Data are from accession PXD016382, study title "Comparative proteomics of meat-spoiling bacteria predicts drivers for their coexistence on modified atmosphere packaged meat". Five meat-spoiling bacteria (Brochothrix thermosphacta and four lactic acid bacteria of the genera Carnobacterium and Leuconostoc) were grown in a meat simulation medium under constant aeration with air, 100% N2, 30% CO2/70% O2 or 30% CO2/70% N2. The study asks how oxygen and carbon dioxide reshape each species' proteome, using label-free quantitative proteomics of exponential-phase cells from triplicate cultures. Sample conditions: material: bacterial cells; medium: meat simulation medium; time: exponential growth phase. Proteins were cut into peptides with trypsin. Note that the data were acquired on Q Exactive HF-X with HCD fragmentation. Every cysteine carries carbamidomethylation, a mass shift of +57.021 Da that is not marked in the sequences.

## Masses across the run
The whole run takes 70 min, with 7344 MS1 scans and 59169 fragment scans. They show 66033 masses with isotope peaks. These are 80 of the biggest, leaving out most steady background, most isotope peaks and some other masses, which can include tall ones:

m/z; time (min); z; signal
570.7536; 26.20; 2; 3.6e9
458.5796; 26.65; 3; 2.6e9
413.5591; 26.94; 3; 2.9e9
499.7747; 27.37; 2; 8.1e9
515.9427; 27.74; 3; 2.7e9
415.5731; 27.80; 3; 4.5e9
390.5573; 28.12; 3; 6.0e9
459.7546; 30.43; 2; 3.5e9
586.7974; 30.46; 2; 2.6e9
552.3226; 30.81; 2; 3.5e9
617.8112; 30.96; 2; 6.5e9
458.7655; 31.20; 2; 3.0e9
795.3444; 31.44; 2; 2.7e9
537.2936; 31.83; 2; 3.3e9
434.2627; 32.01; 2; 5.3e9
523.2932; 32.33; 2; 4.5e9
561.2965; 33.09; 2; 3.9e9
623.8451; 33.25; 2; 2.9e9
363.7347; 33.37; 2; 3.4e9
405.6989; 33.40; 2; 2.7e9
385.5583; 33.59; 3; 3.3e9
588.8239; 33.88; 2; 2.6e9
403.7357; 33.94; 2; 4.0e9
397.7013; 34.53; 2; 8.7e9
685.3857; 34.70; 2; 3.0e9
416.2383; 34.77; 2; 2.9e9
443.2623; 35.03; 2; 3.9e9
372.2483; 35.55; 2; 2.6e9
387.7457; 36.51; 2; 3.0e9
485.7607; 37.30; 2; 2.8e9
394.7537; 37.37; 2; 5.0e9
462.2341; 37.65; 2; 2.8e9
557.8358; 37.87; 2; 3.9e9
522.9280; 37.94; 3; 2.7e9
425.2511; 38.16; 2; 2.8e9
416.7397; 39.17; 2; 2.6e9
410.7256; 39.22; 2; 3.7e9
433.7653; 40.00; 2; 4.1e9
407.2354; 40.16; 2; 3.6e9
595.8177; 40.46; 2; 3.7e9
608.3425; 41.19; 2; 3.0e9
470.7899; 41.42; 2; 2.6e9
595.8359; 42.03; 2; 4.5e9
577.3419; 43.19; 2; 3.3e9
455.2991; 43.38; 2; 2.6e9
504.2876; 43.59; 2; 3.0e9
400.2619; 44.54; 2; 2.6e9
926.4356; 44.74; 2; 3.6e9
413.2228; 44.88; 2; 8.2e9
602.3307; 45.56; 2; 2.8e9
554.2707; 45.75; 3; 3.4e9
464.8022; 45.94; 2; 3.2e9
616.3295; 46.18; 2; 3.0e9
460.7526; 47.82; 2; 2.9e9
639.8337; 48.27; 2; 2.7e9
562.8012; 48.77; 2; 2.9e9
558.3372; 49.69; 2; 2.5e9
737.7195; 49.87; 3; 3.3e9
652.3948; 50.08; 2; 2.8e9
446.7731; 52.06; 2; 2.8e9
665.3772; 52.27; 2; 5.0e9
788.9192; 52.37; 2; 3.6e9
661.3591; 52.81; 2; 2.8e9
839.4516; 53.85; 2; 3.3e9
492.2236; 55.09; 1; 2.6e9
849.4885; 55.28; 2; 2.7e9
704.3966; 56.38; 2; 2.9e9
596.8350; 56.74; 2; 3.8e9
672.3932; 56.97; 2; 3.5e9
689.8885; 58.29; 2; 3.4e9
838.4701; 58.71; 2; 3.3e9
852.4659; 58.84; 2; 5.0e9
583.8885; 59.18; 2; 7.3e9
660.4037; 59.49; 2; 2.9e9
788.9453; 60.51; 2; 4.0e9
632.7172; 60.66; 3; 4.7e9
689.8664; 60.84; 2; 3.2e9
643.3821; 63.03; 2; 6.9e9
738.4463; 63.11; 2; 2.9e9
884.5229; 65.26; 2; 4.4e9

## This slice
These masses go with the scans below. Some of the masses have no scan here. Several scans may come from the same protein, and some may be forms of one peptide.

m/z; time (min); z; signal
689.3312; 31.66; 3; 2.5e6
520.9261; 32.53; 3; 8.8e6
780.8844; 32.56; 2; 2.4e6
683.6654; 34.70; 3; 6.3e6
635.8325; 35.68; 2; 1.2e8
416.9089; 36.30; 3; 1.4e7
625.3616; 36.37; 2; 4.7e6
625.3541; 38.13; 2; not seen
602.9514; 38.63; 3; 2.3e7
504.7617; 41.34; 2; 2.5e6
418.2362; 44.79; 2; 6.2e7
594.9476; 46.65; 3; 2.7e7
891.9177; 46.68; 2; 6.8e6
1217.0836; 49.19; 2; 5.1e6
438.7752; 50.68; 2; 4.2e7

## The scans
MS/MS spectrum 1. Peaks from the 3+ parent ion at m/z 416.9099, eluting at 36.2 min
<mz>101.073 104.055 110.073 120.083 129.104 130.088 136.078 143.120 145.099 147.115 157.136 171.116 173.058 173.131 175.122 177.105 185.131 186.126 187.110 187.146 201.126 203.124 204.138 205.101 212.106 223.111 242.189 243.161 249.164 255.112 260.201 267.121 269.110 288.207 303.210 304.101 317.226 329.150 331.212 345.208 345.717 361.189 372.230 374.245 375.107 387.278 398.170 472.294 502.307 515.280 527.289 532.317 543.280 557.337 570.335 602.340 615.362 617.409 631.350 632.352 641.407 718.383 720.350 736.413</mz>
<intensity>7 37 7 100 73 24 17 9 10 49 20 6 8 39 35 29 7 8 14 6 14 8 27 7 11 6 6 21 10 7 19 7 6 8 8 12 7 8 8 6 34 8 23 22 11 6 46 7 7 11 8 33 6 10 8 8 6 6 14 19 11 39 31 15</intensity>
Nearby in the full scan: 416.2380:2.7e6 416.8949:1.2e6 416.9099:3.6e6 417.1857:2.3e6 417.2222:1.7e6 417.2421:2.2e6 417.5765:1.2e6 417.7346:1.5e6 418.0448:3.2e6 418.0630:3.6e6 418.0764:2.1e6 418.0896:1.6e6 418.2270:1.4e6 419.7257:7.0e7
What each peak is: 147.12 is y1; 260.20 is y2; 532.32 is y5; 736.41 is y7; 242.19 is b2; 570.34 is b6; 129.10 is y1-H2O; 130.09 is y1-NH3; 201.13 is y4-NH3++; 329.15 is int(DGVG); 361.19 is int(GVGF); 120.08 is F immonium
Peptide matches:
1. LKDGVGFNGTIK (0.99)

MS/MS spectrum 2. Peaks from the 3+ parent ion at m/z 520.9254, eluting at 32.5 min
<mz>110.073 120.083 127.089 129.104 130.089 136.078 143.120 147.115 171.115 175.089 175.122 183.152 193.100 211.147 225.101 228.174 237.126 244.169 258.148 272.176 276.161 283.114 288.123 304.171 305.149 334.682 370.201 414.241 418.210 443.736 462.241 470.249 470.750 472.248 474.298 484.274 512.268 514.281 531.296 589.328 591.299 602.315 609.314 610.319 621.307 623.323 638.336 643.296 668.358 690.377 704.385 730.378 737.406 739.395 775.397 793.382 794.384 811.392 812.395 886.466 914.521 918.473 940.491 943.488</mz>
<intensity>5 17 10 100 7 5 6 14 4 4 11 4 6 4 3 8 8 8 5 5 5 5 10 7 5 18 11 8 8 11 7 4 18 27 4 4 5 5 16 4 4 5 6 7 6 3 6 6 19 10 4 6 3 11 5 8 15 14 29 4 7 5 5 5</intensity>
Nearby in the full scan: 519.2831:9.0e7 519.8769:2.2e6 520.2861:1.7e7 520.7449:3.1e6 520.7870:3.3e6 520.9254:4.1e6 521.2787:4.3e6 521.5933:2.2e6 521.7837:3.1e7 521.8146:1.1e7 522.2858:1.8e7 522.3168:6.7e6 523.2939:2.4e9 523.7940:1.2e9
What each peak is: 147.12 is y1; 276.16 is y2; 474.30 is y4; 589.33 is y5; 690.38 is y6; 918.47 is y8; 171.12 is b2; 258.15 is b3; 643.30 is b6; 129.10 is y1-H2O; 130.09 is y1-NH3; 143.12 is a2; 110.07 is H immonium
Peptide matches:
1. VASHM[+15.9949]TPMTDVVEK (0.90)

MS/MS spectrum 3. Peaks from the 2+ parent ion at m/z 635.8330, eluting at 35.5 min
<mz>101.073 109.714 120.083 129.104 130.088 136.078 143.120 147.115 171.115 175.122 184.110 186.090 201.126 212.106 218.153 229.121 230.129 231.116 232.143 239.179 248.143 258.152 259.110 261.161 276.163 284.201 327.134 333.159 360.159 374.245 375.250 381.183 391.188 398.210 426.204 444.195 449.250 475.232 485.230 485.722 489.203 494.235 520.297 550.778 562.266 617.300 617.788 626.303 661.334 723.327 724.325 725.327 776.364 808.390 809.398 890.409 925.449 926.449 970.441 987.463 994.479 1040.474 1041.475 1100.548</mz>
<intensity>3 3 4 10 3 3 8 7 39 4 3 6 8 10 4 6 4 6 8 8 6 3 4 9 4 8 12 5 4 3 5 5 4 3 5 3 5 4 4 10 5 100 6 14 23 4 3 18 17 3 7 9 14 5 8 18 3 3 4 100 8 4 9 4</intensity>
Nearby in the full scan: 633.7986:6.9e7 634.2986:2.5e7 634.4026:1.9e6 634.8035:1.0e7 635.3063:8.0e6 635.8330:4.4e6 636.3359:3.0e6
What each peak is: 175.12 is y1; 232.14 is y2; 475.23 is y4; 562.27 is y5; 661.33 is y6; 776.36 is y7; 890.41 is y8; 987.46 is y9; 494.24 is y9++; 1100.55 is y10; 550.78 is y10++; 171.12 is b2; 284.20 is b3; 970.44 is y9-NH3; 485.23 is y9-H2O++; 485.72 is y9-NH3++; 143.12 is a2; 184.11 is int(PN-CO); 212.11 is int(PN); 327.13 is int(PND); 426.20 is int(PNDV)
Peptide matches:
1. VAIPNDVSNEGR (0.99)

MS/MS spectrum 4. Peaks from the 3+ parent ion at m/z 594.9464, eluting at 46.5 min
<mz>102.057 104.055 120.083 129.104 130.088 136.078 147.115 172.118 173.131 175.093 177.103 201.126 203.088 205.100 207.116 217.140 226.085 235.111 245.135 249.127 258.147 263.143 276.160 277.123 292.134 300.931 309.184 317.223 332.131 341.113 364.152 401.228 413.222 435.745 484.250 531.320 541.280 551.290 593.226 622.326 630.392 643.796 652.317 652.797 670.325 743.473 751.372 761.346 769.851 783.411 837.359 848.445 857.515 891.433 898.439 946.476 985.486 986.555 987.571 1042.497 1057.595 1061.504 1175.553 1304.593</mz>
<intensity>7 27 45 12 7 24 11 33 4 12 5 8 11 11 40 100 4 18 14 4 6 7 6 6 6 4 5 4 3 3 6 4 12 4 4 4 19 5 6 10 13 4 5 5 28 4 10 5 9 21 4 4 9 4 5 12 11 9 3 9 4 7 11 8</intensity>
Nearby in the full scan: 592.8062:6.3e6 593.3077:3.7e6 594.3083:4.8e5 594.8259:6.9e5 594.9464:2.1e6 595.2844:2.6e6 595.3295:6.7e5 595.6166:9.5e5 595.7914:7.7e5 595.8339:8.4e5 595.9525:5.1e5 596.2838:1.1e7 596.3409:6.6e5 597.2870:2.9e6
What each peak is: 147.12 is y1; 276.16 is y2; 413.22 is y3; 207.12 is y3++; 541.28 is y5; 670.33 is y6; 783.41 is y7; 946.48 is y8; 1061.50 is y9; 1175.55 is y10; 1304.59 is y11; 652.80 is y11++; 769.85 is y13++; 245.14 is b2; 837.36 is b7; 129.10 is y1-H2O; 130.09 is y1-NH3; 258.15 is y2-H2O; 652.32 is y6-H2O; 643.80 is y11-H2O++; 761.35 is y13-NH3++; 217.14 is a2; 173.13 is int(IS-CO); 201.13 is int(IS); 235.11 is int(SF); 249.13 is int(FE-CO); 277.12 is int(FE); 364.15 is int(SFE); 102.06 is E immonium; 104.06 is M immonium; 120.08 is F immonium; 136.08 is Y immonium
Peptide matches:
1. MISFENDYLEGAHEK (0.99)
Apparently also in the isolation window: MAENIVDVAVK, 2+, precursor 594.83. Ions: 203.09 is b2; 317.22 is y3; 332.13 is b3; 531.32 is y5; 630.39 is y6; 743.47 is y7; 857.52 is y8

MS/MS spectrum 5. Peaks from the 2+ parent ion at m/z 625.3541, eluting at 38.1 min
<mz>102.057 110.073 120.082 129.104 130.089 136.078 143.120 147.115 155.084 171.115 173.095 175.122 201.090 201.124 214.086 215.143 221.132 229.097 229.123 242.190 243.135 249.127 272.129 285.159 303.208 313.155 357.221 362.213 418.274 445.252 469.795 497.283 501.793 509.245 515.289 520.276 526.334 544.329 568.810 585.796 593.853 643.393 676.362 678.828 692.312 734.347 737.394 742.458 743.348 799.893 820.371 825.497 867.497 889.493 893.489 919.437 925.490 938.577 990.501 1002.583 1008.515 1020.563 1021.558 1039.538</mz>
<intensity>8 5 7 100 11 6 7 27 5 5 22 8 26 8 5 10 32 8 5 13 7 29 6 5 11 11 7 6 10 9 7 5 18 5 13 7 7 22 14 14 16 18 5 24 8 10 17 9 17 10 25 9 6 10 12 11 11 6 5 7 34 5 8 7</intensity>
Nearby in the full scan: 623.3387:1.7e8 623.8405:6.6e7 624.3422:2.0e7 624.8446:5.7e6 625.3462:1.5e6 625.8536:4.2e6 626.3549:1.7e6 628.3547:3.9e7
Relative to scan 1, the neutral mass is about 0.99 Da heavier. Shared peaks include scan 1's b2 and y1. Moved by the same mass: that scan's y7 to 737.39.
What each peak is: 147.12 is y1; 418.27 is y4; 737.39 is y7; 893.49 is y9; 1008.52 is y10; 568.81 is y11++; 242.19 is b2; 357.22 is b3; 990.50 is b10; 129.10 is y1-H2O; 130.09 is y1-NH3; 515.29 is y5-H2O; 120.08 is F immonium
Peptide matches:
1. LKDGVGFN[+0.9840]GTIK (0.90)

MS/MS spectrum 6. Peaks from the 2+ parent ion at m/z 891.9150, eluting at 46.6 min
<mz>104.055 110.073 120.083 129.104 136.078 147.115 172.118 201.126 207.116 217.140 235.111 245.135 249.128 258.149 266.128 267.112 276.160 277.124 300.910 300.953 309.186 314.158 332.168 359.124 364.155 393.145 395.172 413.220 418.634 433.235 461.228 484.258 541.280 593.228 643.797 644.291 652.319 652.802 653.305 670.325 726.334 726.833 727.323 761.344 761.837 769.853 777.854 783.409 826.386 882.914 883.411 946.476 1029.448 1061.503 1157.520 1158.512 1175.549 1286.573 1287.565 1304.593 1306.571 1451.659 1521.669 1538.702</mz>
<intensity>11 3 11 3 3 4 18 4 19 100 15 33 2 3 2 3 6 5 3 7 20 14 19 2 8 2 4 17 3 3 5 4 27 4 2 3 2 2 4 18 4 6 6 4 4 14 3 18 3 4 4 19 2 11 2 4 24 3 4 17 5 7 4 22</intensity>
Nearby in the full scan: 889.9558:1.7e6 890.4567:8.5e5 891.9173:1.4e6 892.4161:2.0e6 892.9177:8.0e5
The same neutral mass as scan 4, at another charge and at about the same time. Recurring here: scan 4's y6, y7, y8, y9, y10, y11, y11++ and y13++.
What each peak is: 147.12 is y1; 276.16 is y2; 413.22 is y3; 484.26 is y4; 541.28 is y5; 670.33 is y6; 783.41 is y7; 946.48 is y8; 1061.50 is y9; 1175.55 is y10; 1304.59 is y11; 652.80 is y11++; 1451.66 is y12; 726.33 is y12++; 1538.70 is y13; 769.85 is y13++; 245.14 is b2; 332.17 is b3; 129.10 is y1-H2O; 258.15 is y2-H2O; 652.32 is y6-H2O; 1158.51 is y10-NH3; 1286.57 is y11-H2O; 1287.57 is y11-NH3; 643.80 is y11-H2O++; 644.29 is y11-NH3++; 1521.67 is y13-NH3; 761.34 is y13-NH3++; 314.16 is b3-H2O; 461.23 is b4-H2O; 217.14 is a2; 882.91 is parent-H2O++; 883.41 is parent-NH3++; 201.13 is int(IS); 207.12 is int(SF-CO); 235.11 is int(SF); 249.13 is int(FE-CO); 266.13 is int(GAH); 267.11 is int(HE); 277.12 is int(FE); 359.12 is int(END); 364.16 is int(SFE); 393.15 is int(NDY); 395.17 is int(EGAH); 104.06 is M immonium; 110.07 is H immonium; 120.08 is F immonium; 136.08 is Y immonium; 653.31 is y11++ isotope; 726.83 is y12++ isotope
Peptide matches:
1. MISFENDYLEGAHEK (0.99)

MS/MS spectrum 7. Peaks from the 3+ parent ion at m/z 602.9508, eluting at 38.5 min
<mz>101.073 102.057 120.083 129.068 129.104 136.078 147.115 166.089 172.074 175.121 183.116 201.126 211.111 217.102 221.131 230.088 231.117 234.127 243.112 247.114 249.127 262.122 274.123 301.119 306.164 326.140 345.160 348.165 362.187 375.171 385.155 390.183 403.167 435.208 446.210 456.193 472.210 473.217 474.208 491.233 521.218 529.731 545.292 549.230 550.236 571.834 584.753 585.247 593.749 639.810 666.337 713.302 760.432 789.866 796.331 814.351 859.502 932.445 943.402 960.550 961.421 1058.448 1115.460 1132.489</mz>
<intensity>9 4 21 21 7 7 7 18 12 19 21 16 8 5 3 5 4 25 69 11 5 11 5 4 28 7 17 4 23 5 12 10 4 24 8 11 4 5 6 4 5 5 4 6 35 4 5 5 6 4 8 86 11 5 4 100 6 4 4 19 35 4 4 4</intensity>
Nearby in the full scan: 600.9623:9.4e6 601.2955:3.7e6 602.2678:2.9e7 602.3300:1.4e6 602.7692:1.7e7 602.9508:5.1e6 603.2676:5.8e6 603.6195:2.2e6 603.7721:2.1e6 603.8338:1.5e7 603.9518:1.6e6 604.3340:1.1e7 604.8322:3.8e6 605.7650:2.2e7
What each peak is: 147.12 is y1; 666.34 is y5; 932.45 is y7; 639.81 is y10++; 789.87 is y13++; 129.10 is y1-H2O; 211.11 is b2-H2O; 326.14 is b3-H2O; 102.06 is a1; 201.13 is a2; 101.07 is Q immonium; 120.08 is F immonium; 136.08 is Y immonium
Peptide matches:
1. EVDANFAQHEPYMQK (0.90)
Apparently also in the isolation window: VM[+15.9949]TVGDTQLVK, 2+, precursor 603.83. Ions: 247.11 is b2; 348.17 is b3; 760.43 is y7; 859.50 is y8; 960.55 is y9

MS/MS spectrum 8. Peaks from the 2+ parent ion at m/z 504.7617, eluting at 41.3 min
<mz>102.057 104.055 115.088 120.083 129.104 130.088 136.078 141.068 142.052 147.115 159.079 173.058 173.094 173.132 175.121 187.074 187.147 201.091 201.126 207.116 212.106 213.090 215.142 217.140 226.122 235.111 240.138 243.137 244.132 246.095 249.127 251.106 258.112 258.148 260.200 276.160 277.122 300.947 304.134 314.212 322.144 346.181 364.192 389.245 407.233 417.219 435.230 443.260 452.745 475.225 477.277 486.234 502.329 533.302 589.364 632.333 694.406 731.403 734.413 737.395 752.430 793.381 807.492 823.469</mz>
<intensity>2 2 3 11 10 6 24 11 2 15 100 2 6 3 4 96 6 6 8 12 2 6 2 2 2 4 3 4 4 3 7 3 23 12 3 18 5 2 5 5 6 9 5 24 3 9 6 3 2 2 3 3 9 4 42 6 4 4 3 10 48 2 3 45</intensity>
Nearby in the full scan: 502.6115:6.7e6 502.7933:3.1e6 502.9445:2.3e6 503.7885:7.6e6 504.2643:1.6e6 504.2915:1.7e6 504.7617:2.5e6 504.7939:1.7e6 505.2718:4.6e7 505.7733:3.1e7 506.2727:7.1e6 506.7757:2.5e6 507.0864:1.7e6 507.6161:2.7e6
What each peak is: 147.12 is y1; 260.20 is y2; 533.30 is y5; 737.40 is y7; 173.06 is b2; 129.10 is y1-H2O; 130.09 is y1-NH3; 258.15 is y5-H2O++; 244.13 is a3; 120.08 is F immonium
Peptide matches:
1. DGVGFN[+0.9840]GTIK (0.65)
2. FEVGEGIEK selected as M+1 (0.15)
More than one peptide fits the precursor and some of the fragments.

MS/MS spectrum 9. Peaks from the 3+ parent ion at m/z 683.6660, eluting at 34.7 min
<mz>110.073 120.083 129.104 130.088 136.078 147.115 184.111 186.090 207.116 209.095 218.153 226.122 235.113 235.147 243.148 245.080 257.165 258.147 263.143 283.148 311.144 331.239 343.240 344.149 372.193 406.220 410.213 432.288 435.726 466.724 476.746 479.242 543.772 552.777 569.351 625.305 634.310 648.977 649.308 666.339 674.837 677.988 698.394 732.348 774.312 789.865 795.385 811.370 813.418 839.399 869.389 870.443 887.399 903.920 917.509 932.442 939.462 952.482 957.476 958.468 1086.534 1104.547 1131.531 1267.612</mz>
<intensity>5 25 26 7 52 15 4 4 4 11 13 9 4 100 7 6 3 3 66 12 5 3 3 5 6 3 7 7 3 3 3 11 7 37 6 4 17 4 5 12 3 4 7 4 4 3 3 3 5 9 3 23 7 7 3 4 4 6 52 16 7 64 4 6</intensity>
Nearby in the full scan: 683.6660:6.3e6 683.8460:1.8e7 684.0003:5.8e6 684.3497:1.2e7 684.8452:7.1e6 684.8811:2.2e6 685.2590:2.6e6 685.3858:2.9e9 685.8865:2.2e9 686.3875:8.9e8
Relative to scan 7, the neutral mass is about 242.15 Da heavier. Recurring here: that scan's y1, y5, y7 and y13++.
What each peak is: 147.12 is y1; 406.22 is y3; 666.34 is y5; 795.39 is y6; 932.44 is y7; 466.72 is y7++; 1131.53 is y9; 732.35 is y12++; 789.87 is y13++; 839.40 is y14++; 903.92 is y15++; 243.15 is b2; 372.19 is b3; 129.10 is y1-H2O; 130.09 is y1-NH3; 257.17 is y2-H2O; 258.15 is y2-NH3; 649.31 is y5-NH3; 226.12 is b2-NH3; 677.99 is parent-NH3+++; 344.15 is int(EVD); 110.07 is H immonium; 120.08 is F immonium; 136.08 is Y immonium
Peptide matches:
1. NKEVDANFAQHEPYMQK (0.99)

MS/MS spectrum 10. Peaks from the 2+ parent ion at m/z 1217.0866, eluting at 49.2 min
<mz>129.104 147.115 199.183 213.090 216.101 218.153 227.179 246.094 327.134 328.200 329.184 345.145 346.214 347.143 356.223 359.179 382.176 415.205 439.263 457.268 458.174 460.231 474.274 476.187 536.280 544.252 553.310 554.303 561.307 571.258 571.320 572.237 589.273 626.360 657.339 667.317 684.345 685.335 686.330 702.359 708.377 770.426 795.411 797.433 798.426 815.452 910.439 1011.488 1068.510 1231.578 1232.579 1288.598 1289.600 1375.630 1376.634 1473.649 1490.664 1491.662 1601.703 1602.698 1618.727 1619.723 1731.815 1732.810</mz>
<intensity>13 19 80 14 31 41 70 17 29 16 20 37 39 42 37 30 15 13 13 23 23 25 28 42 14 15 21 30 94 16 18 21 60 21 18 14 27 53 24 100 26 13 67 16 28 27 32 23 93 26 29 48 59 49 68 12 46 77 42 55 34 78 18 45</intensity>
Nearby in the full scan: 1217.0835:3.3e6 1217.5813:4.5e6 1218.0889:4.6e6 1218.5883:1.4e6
What each peak is: 147.12 is y1; 218.15 is y2; 346.21 is y3; 474.27 is y4; 561.31 is y5; 708.38 is y6; 795.41 is y7; 910.44 is y8; 1011.49 is y9; 1068.51 is y10; 1231.58 is y11; 1288.60 is y12; 1375.63 is y13; 1490.66 is y14; 1618.73 is y15; 1731.82 is y16; 227.18 is b2; 356.22 is b3; 457.27 is b4; 571.32 is b5; 702.36 is b6; 815.45 is b7; 129.10 is y1-H2O; 328.20 is y3-H2O; 329.18 is y3-NH3; 1601.70 is y15-NH3; 439.26 is b4-H2O; 553.31 is b5-H2O; 684.35 is b6-H2O; 685.34 is b6-NH3; 797.43 is b7-H2O; 199.18 is a2; 216.10 is int(TN); 246.09 is int(NM); 327.13 is int(ETN-H2O); 345.15 is int(ETN); 347.14 is int(TNM); 359.18 is int(NMI); 460.23 is int(TNMI); 476.19 is int(ETNM); 1232.58 is y11 isotope; 1289.60 is y12 isotope; 1376.63 is y13 isotope; 1491.66 is y14 isotope; 1602.70 is y15-NH3 isotope
Peptide matches:
1. LIETNMIQDSGYGTDSFSQQAK (0.99)

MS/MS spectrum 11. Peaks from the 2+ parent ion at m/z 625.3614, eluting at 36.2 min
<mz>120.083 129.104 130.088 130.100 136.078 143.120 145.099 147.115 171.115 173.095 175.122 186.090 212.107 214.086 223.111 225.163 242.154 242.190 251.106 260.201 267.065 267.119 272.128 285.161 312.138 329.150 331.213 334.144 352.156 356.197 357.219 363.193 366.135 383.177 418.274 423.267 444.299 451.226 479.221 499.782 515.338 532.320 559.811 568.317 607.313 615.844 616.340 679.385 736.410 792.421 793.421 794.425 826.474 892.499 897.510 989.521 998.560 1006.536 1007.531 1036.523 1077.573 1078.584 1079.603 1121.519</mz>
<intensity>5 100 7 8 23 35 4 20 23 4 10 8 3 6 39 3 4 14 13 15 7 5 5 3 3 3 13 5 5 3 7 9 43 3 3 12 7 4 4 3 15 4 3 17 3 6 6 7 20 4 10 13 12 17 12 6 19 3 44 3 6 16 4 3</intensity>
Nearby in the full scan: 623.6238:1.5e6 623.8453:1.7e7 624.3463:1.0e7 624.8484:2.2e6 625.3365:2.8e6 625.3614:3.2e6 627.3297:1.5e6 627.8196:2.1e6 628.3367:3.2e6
What each peak is: 147.12 is y1; 260.20 is y2; 418.27 is y4; 532.32 is y5; 679.39 is y6; 736.41 is y7; 892.50 is y9; 1007.53 is y10; 568.32 is y11++; 242.19 is b2; 357.22 is b3; 989.52 is b10; 129.10 is y1-H2O; 130.09 is y1-NH3; 225.16 is b2-NH3; 272.13 is int(DGV); 329.15 is int(DGVG); 120.08 is F immonium
Peptide matches:
1. LKDGVGFNGTIK selected as M+1 (0.99)

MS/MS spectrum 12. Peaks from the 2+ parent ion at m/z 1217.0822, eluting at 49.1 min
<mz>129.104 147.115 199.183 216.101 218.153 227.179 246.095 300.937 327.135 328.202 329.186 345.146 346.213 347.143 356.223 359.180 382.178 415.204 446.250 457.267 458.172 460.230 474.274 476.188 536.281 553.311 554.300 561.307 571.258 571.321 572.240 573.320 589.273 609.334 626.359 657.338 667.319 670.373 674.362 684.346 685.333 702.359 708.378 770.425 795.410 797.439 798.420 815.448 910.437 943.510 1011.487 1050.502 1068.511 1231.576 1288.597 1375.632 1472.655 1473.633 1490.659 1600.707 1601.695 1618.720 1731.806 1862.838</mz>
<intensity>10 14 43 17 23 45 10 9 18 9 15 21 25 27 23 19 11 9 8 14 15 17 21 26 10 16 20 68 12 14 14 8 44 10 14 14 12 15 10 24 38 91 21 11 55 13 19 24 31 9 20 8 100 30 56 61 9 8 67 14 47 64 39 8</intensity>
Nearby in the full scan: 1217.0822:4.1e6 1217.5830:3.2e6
The same precursor as scan 10 and at about the same time. Recurring here: scan 10's y9, y10, y11, y12, y13, y14, y15 and y16.
What each peak is: 147.12 is y1; 218.15 is y2; 346.21 is y3; 474.27 is y4; 561.31 is y5; 708.38 is y6; 795.41 is y7; 910.44 is y8; 1011.49 is y9; 1068.51 is y10; 1231.58 is y11; 1288.60 is y12; 1375.63 is y13; 1490.66 is y14; 1618.72 is y15; 1731.81 is y16; 1862.84 is y17; 227.18 is b2; 356.22 is b3; 571.32 is b5; 702.36 is b6; 815.45 is b7; 943.51 is b8; 129.10 is y1-H2O; 328.20 is y3-H2O; 329.19 is y3-NH3; 1050.50 is y10-H2O; 1472.66 is y14-H2O; 1473.63 is y14-NH3; 1600.71 is y15-H2O; 1601.70 is y15-NH3; 553.31 is b5-H2O; 684.35 is b6-H2O; 685.33 is b6-NH3; 797.44 is b7-H2O; 798.42 is b7-NH3; 199.18 is a2; 674.36 is a6; 216.10 is int(TN); 246.10 is int(NM); 327.14 is int(ETN-H2O); 345.15 is int(ETN); 347.14 is int(TNM); 359.18 is int(NMI); 460.23 is int(TNMI); 476.19 is int(ETNM)
Peptide matches:
1. LIETNMIQDSGYGTDSFSQQAK (0.99)

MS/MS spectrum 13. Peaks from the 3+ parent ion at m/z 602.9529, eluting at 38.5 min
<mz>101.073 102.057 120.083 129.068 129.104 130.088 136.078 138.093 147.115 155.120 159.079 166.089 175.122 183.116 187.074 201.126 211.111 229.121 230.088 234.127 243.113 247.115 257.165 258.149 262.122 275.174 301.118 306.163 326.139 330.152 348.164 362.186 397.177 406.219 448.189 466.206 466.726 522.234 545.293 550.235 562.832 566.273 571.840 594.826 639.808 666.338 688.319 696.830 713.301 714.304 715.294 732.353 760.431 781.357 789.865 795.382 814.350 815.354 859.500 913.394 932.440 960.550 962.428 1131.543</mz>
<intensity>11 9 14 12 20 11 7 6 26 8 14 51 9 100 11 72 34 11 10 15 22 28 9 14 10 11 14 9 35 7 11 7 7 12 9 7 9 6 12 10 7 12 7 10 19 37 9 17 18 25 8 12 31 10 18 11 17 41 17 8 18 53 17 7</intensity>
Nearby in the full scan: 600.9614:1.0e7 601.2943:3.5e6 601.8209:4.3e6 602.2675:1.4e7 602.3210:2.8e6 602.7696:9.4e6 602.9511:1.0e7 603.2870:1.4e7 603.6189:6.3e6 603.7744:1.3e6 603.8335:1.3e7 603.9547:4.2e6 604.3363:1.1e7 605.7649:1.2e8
The same precursor as scan 7 and at about the same time. The peaks in common include scan 7's y1, y5, y7, y10++ and y13++.
What each peak is: 147.12 is y1; 275.17 is y2; 138.09 is y2++; 406.22 is y3; 666.34 is y5; 795.38 is y6; 932.44 is y7; 466.73 is y7++; 1131.54 is y9; 566.27 is y9++; 639.81 is y10++; 696.83 is y11++; 732.35 is y12++; 789.87 is y13++; 229.12 is b2; 129.10 is y1-H2O; 130.09 is y1-NH3; 257.17 is y2-H2O; 258.15 is y2-NH3; 688.32 is y11-NH3++; 781.36 is y13-NH3++; 211.11 is b2-H2O; 326.14 is b3-H2O; 397.18 is b4-H2O; 102.06 is a1; 201.13 is a2; 301.12 is int(DAN); 448.19 is int(DANF); 101.07 is Q immonium; 120.08 is F immonium; 136.08 is Y immonium
Peptide matches:
1. EVDANFAQHEPYMQK (0.99)
Apparently also in the isolation window: VM[+15.9949]TVGDTQLVK, 2+, precursor 603.83. Ions: 247.12 is b2; 348.16 is b3; 760.43 is y7; 859.50 is y8; 960.55 is y9

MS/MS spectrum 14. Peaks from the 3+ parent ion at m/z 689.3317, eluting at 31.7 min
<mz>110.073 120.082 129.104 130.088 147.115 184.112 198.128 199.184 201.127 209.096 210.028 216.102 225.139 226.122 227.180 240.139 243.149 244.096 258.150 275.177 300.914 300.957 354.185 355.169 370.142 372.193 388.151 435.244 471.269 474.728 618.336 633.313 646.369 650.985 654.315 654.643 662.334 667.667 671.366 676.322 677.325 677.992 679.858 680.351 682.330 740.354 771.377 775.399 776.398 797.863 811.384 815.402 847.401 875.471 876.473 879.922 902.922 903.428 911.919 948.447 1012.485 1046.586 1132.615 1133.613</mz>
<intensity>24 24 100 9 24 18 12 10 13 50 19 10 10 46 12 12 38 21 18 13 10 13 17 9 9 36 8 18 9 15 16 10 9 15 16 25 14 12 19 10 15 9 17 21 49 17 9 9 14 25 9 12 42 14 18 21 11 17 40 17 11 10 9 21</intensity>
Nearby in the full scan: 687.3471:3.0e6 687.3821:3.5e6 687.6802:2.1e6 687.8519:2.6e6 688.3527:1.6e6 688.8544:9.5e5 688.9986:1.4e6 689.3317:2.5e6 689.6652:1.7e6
What each peak is: 147.12 is y1; 275.18 is y2; 682.33 is y5; 811.38 is y6; 948.45 is y7; 474.73 is y7++; 740.35 is y12++; 797.86 is y13++; 847.40 is y14++; 911.92 is y15++; 650.99 is y16+++; 243.15 is b2; 372.19 is b3; 471.27 is b4; 771.38 is b7; 129.10 is y1-H2O; 130.09 is y1-NH3; 258.15 is y2-NH3; 618.34 is y5-CH4SO; 815.40 is y14-CH4SO++; 879.92 is y15-CH4SO++; 902.92 is y15-H2O++; 225.14 is b2-H2O; 226.12 is b2-NH3; 354.19 is b3-H2O; 355.17 is b3-NH3; 667.67 is parent-CH4SO+++; 110.07 is H immonium; 120.08 is F immonium; 903.43 is y15-H2O++ isotope
Peptide matches:
1. NKEVDANFAQHEPYM[+15.9949]QK selected as M+1 (0.85)

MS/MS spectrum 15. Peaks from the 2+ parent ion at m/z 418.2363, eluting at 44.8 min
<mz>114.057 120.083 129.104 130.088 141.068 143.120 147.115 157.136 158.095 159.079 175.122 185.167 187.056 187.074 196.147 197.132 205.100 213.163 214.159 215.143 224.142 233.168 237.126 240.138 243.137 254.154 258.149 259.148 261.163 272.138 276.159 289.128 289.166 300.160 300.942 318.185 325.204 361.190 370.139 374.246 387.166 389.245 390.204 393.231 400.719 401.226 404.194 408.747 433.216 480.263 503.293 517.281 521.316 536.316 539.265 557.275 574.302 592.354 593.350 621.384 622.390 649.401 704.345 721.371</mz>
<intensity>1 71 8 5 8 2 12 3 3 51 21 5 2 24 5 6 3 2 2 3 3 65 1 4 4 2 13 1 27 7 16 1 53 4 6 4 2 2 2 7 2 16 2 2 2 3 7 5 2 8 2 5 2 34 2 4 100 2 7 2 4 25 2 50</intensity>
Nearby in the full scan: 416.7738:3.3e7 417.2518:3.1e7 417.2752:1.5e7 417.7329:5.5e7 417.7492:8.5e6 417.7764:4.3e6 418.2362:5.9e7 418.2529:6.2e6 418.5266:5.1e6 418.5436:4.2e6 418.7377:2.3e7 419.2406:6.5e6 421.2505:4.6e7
What each peak is: 147.12 is y1; 276.16 is y2; 389.25 is y3; 536.32 is y4; 649.40 is y5; 325.20 is y5++; 187.07 is b2; 300.16 is b3; 129.10 is y1-H2O; 130.09 is y1-NH3; 258.15 is y2-H2O; 159.08 is a2; 374.25 is int(LFL); 503.29 is int(LFLE); 120.08 is F immonium
Peptide matches:
1. DALFLEK (0.90)
Apparently also in the isolation window: IFGLDNR, 2+, precursor 417.73. Ions: 175.12 is y1; 261.16 is b2; 289.17 is y2; 318.19 is b3; 404.19 is y3; 517.28 is y4; 574.30 is y5; 721.37 is y6

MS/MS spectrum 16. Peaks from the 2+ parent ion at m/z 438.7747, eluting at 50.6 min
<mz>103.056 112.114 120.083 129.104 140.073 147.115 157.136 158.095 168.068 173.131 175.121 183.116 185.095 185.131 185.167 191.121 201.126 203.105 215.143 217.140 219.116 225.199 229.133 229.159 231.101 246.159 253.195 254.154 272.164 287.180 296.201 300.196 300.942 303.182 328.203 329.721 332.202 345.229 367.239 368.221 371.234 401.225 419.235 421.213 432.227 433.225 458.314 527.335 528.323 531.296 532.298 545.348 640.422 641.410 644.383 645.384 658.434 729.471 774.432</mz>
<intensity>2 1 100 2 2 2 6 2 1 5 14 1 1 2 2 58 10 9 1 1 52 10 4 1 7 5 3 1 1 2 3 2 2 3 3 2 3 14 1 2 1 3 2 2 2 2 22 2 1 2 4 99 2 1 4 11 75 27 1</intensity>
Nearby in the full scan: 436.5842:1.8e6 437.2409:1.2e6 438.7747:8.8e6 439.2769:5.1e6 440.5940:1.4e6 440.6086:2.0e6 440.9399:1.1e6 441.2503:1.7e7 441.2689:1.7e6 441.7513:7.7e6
What each peak is: 175.12 is y1; 246.16 is y2; 345.23 is y3; 458.31 is y4; 545.35 is y5; 658.43 is y6; 329.72 is y6++; 729.47 is y7; 219.12 is b2; 332.20 is b3; 419.24 is b4; 158.10 is y1-NH3; 229.13 is y2-NH3; 328.20 is y3-NH3; 527.34 is y5-H2O; 528.32 is y5-NH3; 640.42 is y6-H2O; 641.41 is y6-NH3; 401.23 is b4-H2O; 191.12 is a2; 157.14 is int(AI-CO); 173.13 is int(IS-CO); 183.12 is int(IS-H2O); 185.13 is int(AI); 201.13 is int(IS); 254.15 is int(AIS-H2O); 272.16 is int(AIS); 300.20 is int(SLV); 371.23 is int(SLVA); 120.08 is F immonium
Peptide matches:
1. FAISLVAR (0.99)

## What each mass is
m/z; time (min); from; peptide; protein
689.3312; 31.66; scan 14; NKEVDANFAQHEPYM[+15.9949]QK selected as M+1; Putative D-methionine-binding lipoprotein MetQ (A0A1D2LW49)
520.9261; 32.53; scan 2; VASHM[+15.9949]TPMTDVVEK; Putative D-methionine-binding lipoprotein MetQ (A0A1D2LW49)
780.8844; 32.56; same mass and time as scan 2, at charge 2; VASHM[+15.9949]TPMTDVVEK; Putative D-methionine-binding lipoprotein MetQ (A0A1D2LW49)
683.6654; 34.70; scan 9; NKEVDANFAQHEPYMQK; Putative D-methionine-binding lipoprotein MetQ (A0A1D2LW49)
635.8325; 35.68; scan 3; VAIPNDVSNEGR; Putative D-methionine-binding lipoprotein MetQ (A0A1D2LW49)
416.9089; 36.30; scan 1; LKDGVGFNGTIK; Putative D-methionine-binding lipoprotein MetQ (A0A1D2LW49)
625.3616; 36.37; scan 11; LKDGVGFNGTIK selected as M+1; Putative D-methionine-binding lipoprotein MetQ (A0A1D2LW49)
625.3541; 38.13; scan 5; LKDGVGFN[+0.9840]GTIK; Putative D-methionine-binding lipoprotein MetQ (A0A1D2LW49)
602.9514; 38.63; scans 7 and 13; EVDANFAQHEPYMQK; Putative D-methionine-binding lipoprotein MetQ (A0A1D2LW49)
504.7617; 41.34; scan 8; DGVGFN[+0.9840]GTIK (uncertain); Putative D-methionine-binding lipoprotein MetQ (A0A1D2LW49), if the peptide is right
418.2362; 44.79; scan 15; DALFLEK; Putative D-methionine-binding lipoprotein MetQ (A0A1D2LW49)
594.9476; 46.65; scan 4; MISFENDYLEGAHEK; Low specificity L-threonine aldolase (A0A1D2LK26)
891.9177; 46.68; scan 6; MISFENDYLEGAHEK; Low specificity L-threonine aldolase (A0A1D2LK26)
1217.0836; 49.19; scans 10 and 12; LIETNMIQDSGYGTDSFSQQAK; Low specificity L-threonine aldolase (A0A1D2LK26)
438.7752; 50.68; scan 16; FAISLVAR; Putative D-methionine-binding lipoprotein MetQ (A0A1D2LW49)

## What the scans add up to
- Scans 1, 2, 3, 5, 7, 9, 11, 13, 14, 15 and 16: 7 peptides of Putative D-methionine-binding lipoprotein MetQ (BTBSAS_10049, A0A1D2LW49). These scans cover residues 39-52, 81-97, 136-147, 160-171, 218-224 and 230-237 of its 274 residues. Scan 8 may belong here too.
- Scans 4, 6, 10 and 12: 2 peptides of Low specificity L-threonine aldolase (CNY62_00475, A0A1D2LK26). These scans cover residues 1-15 and 20-41 of its 341 residues.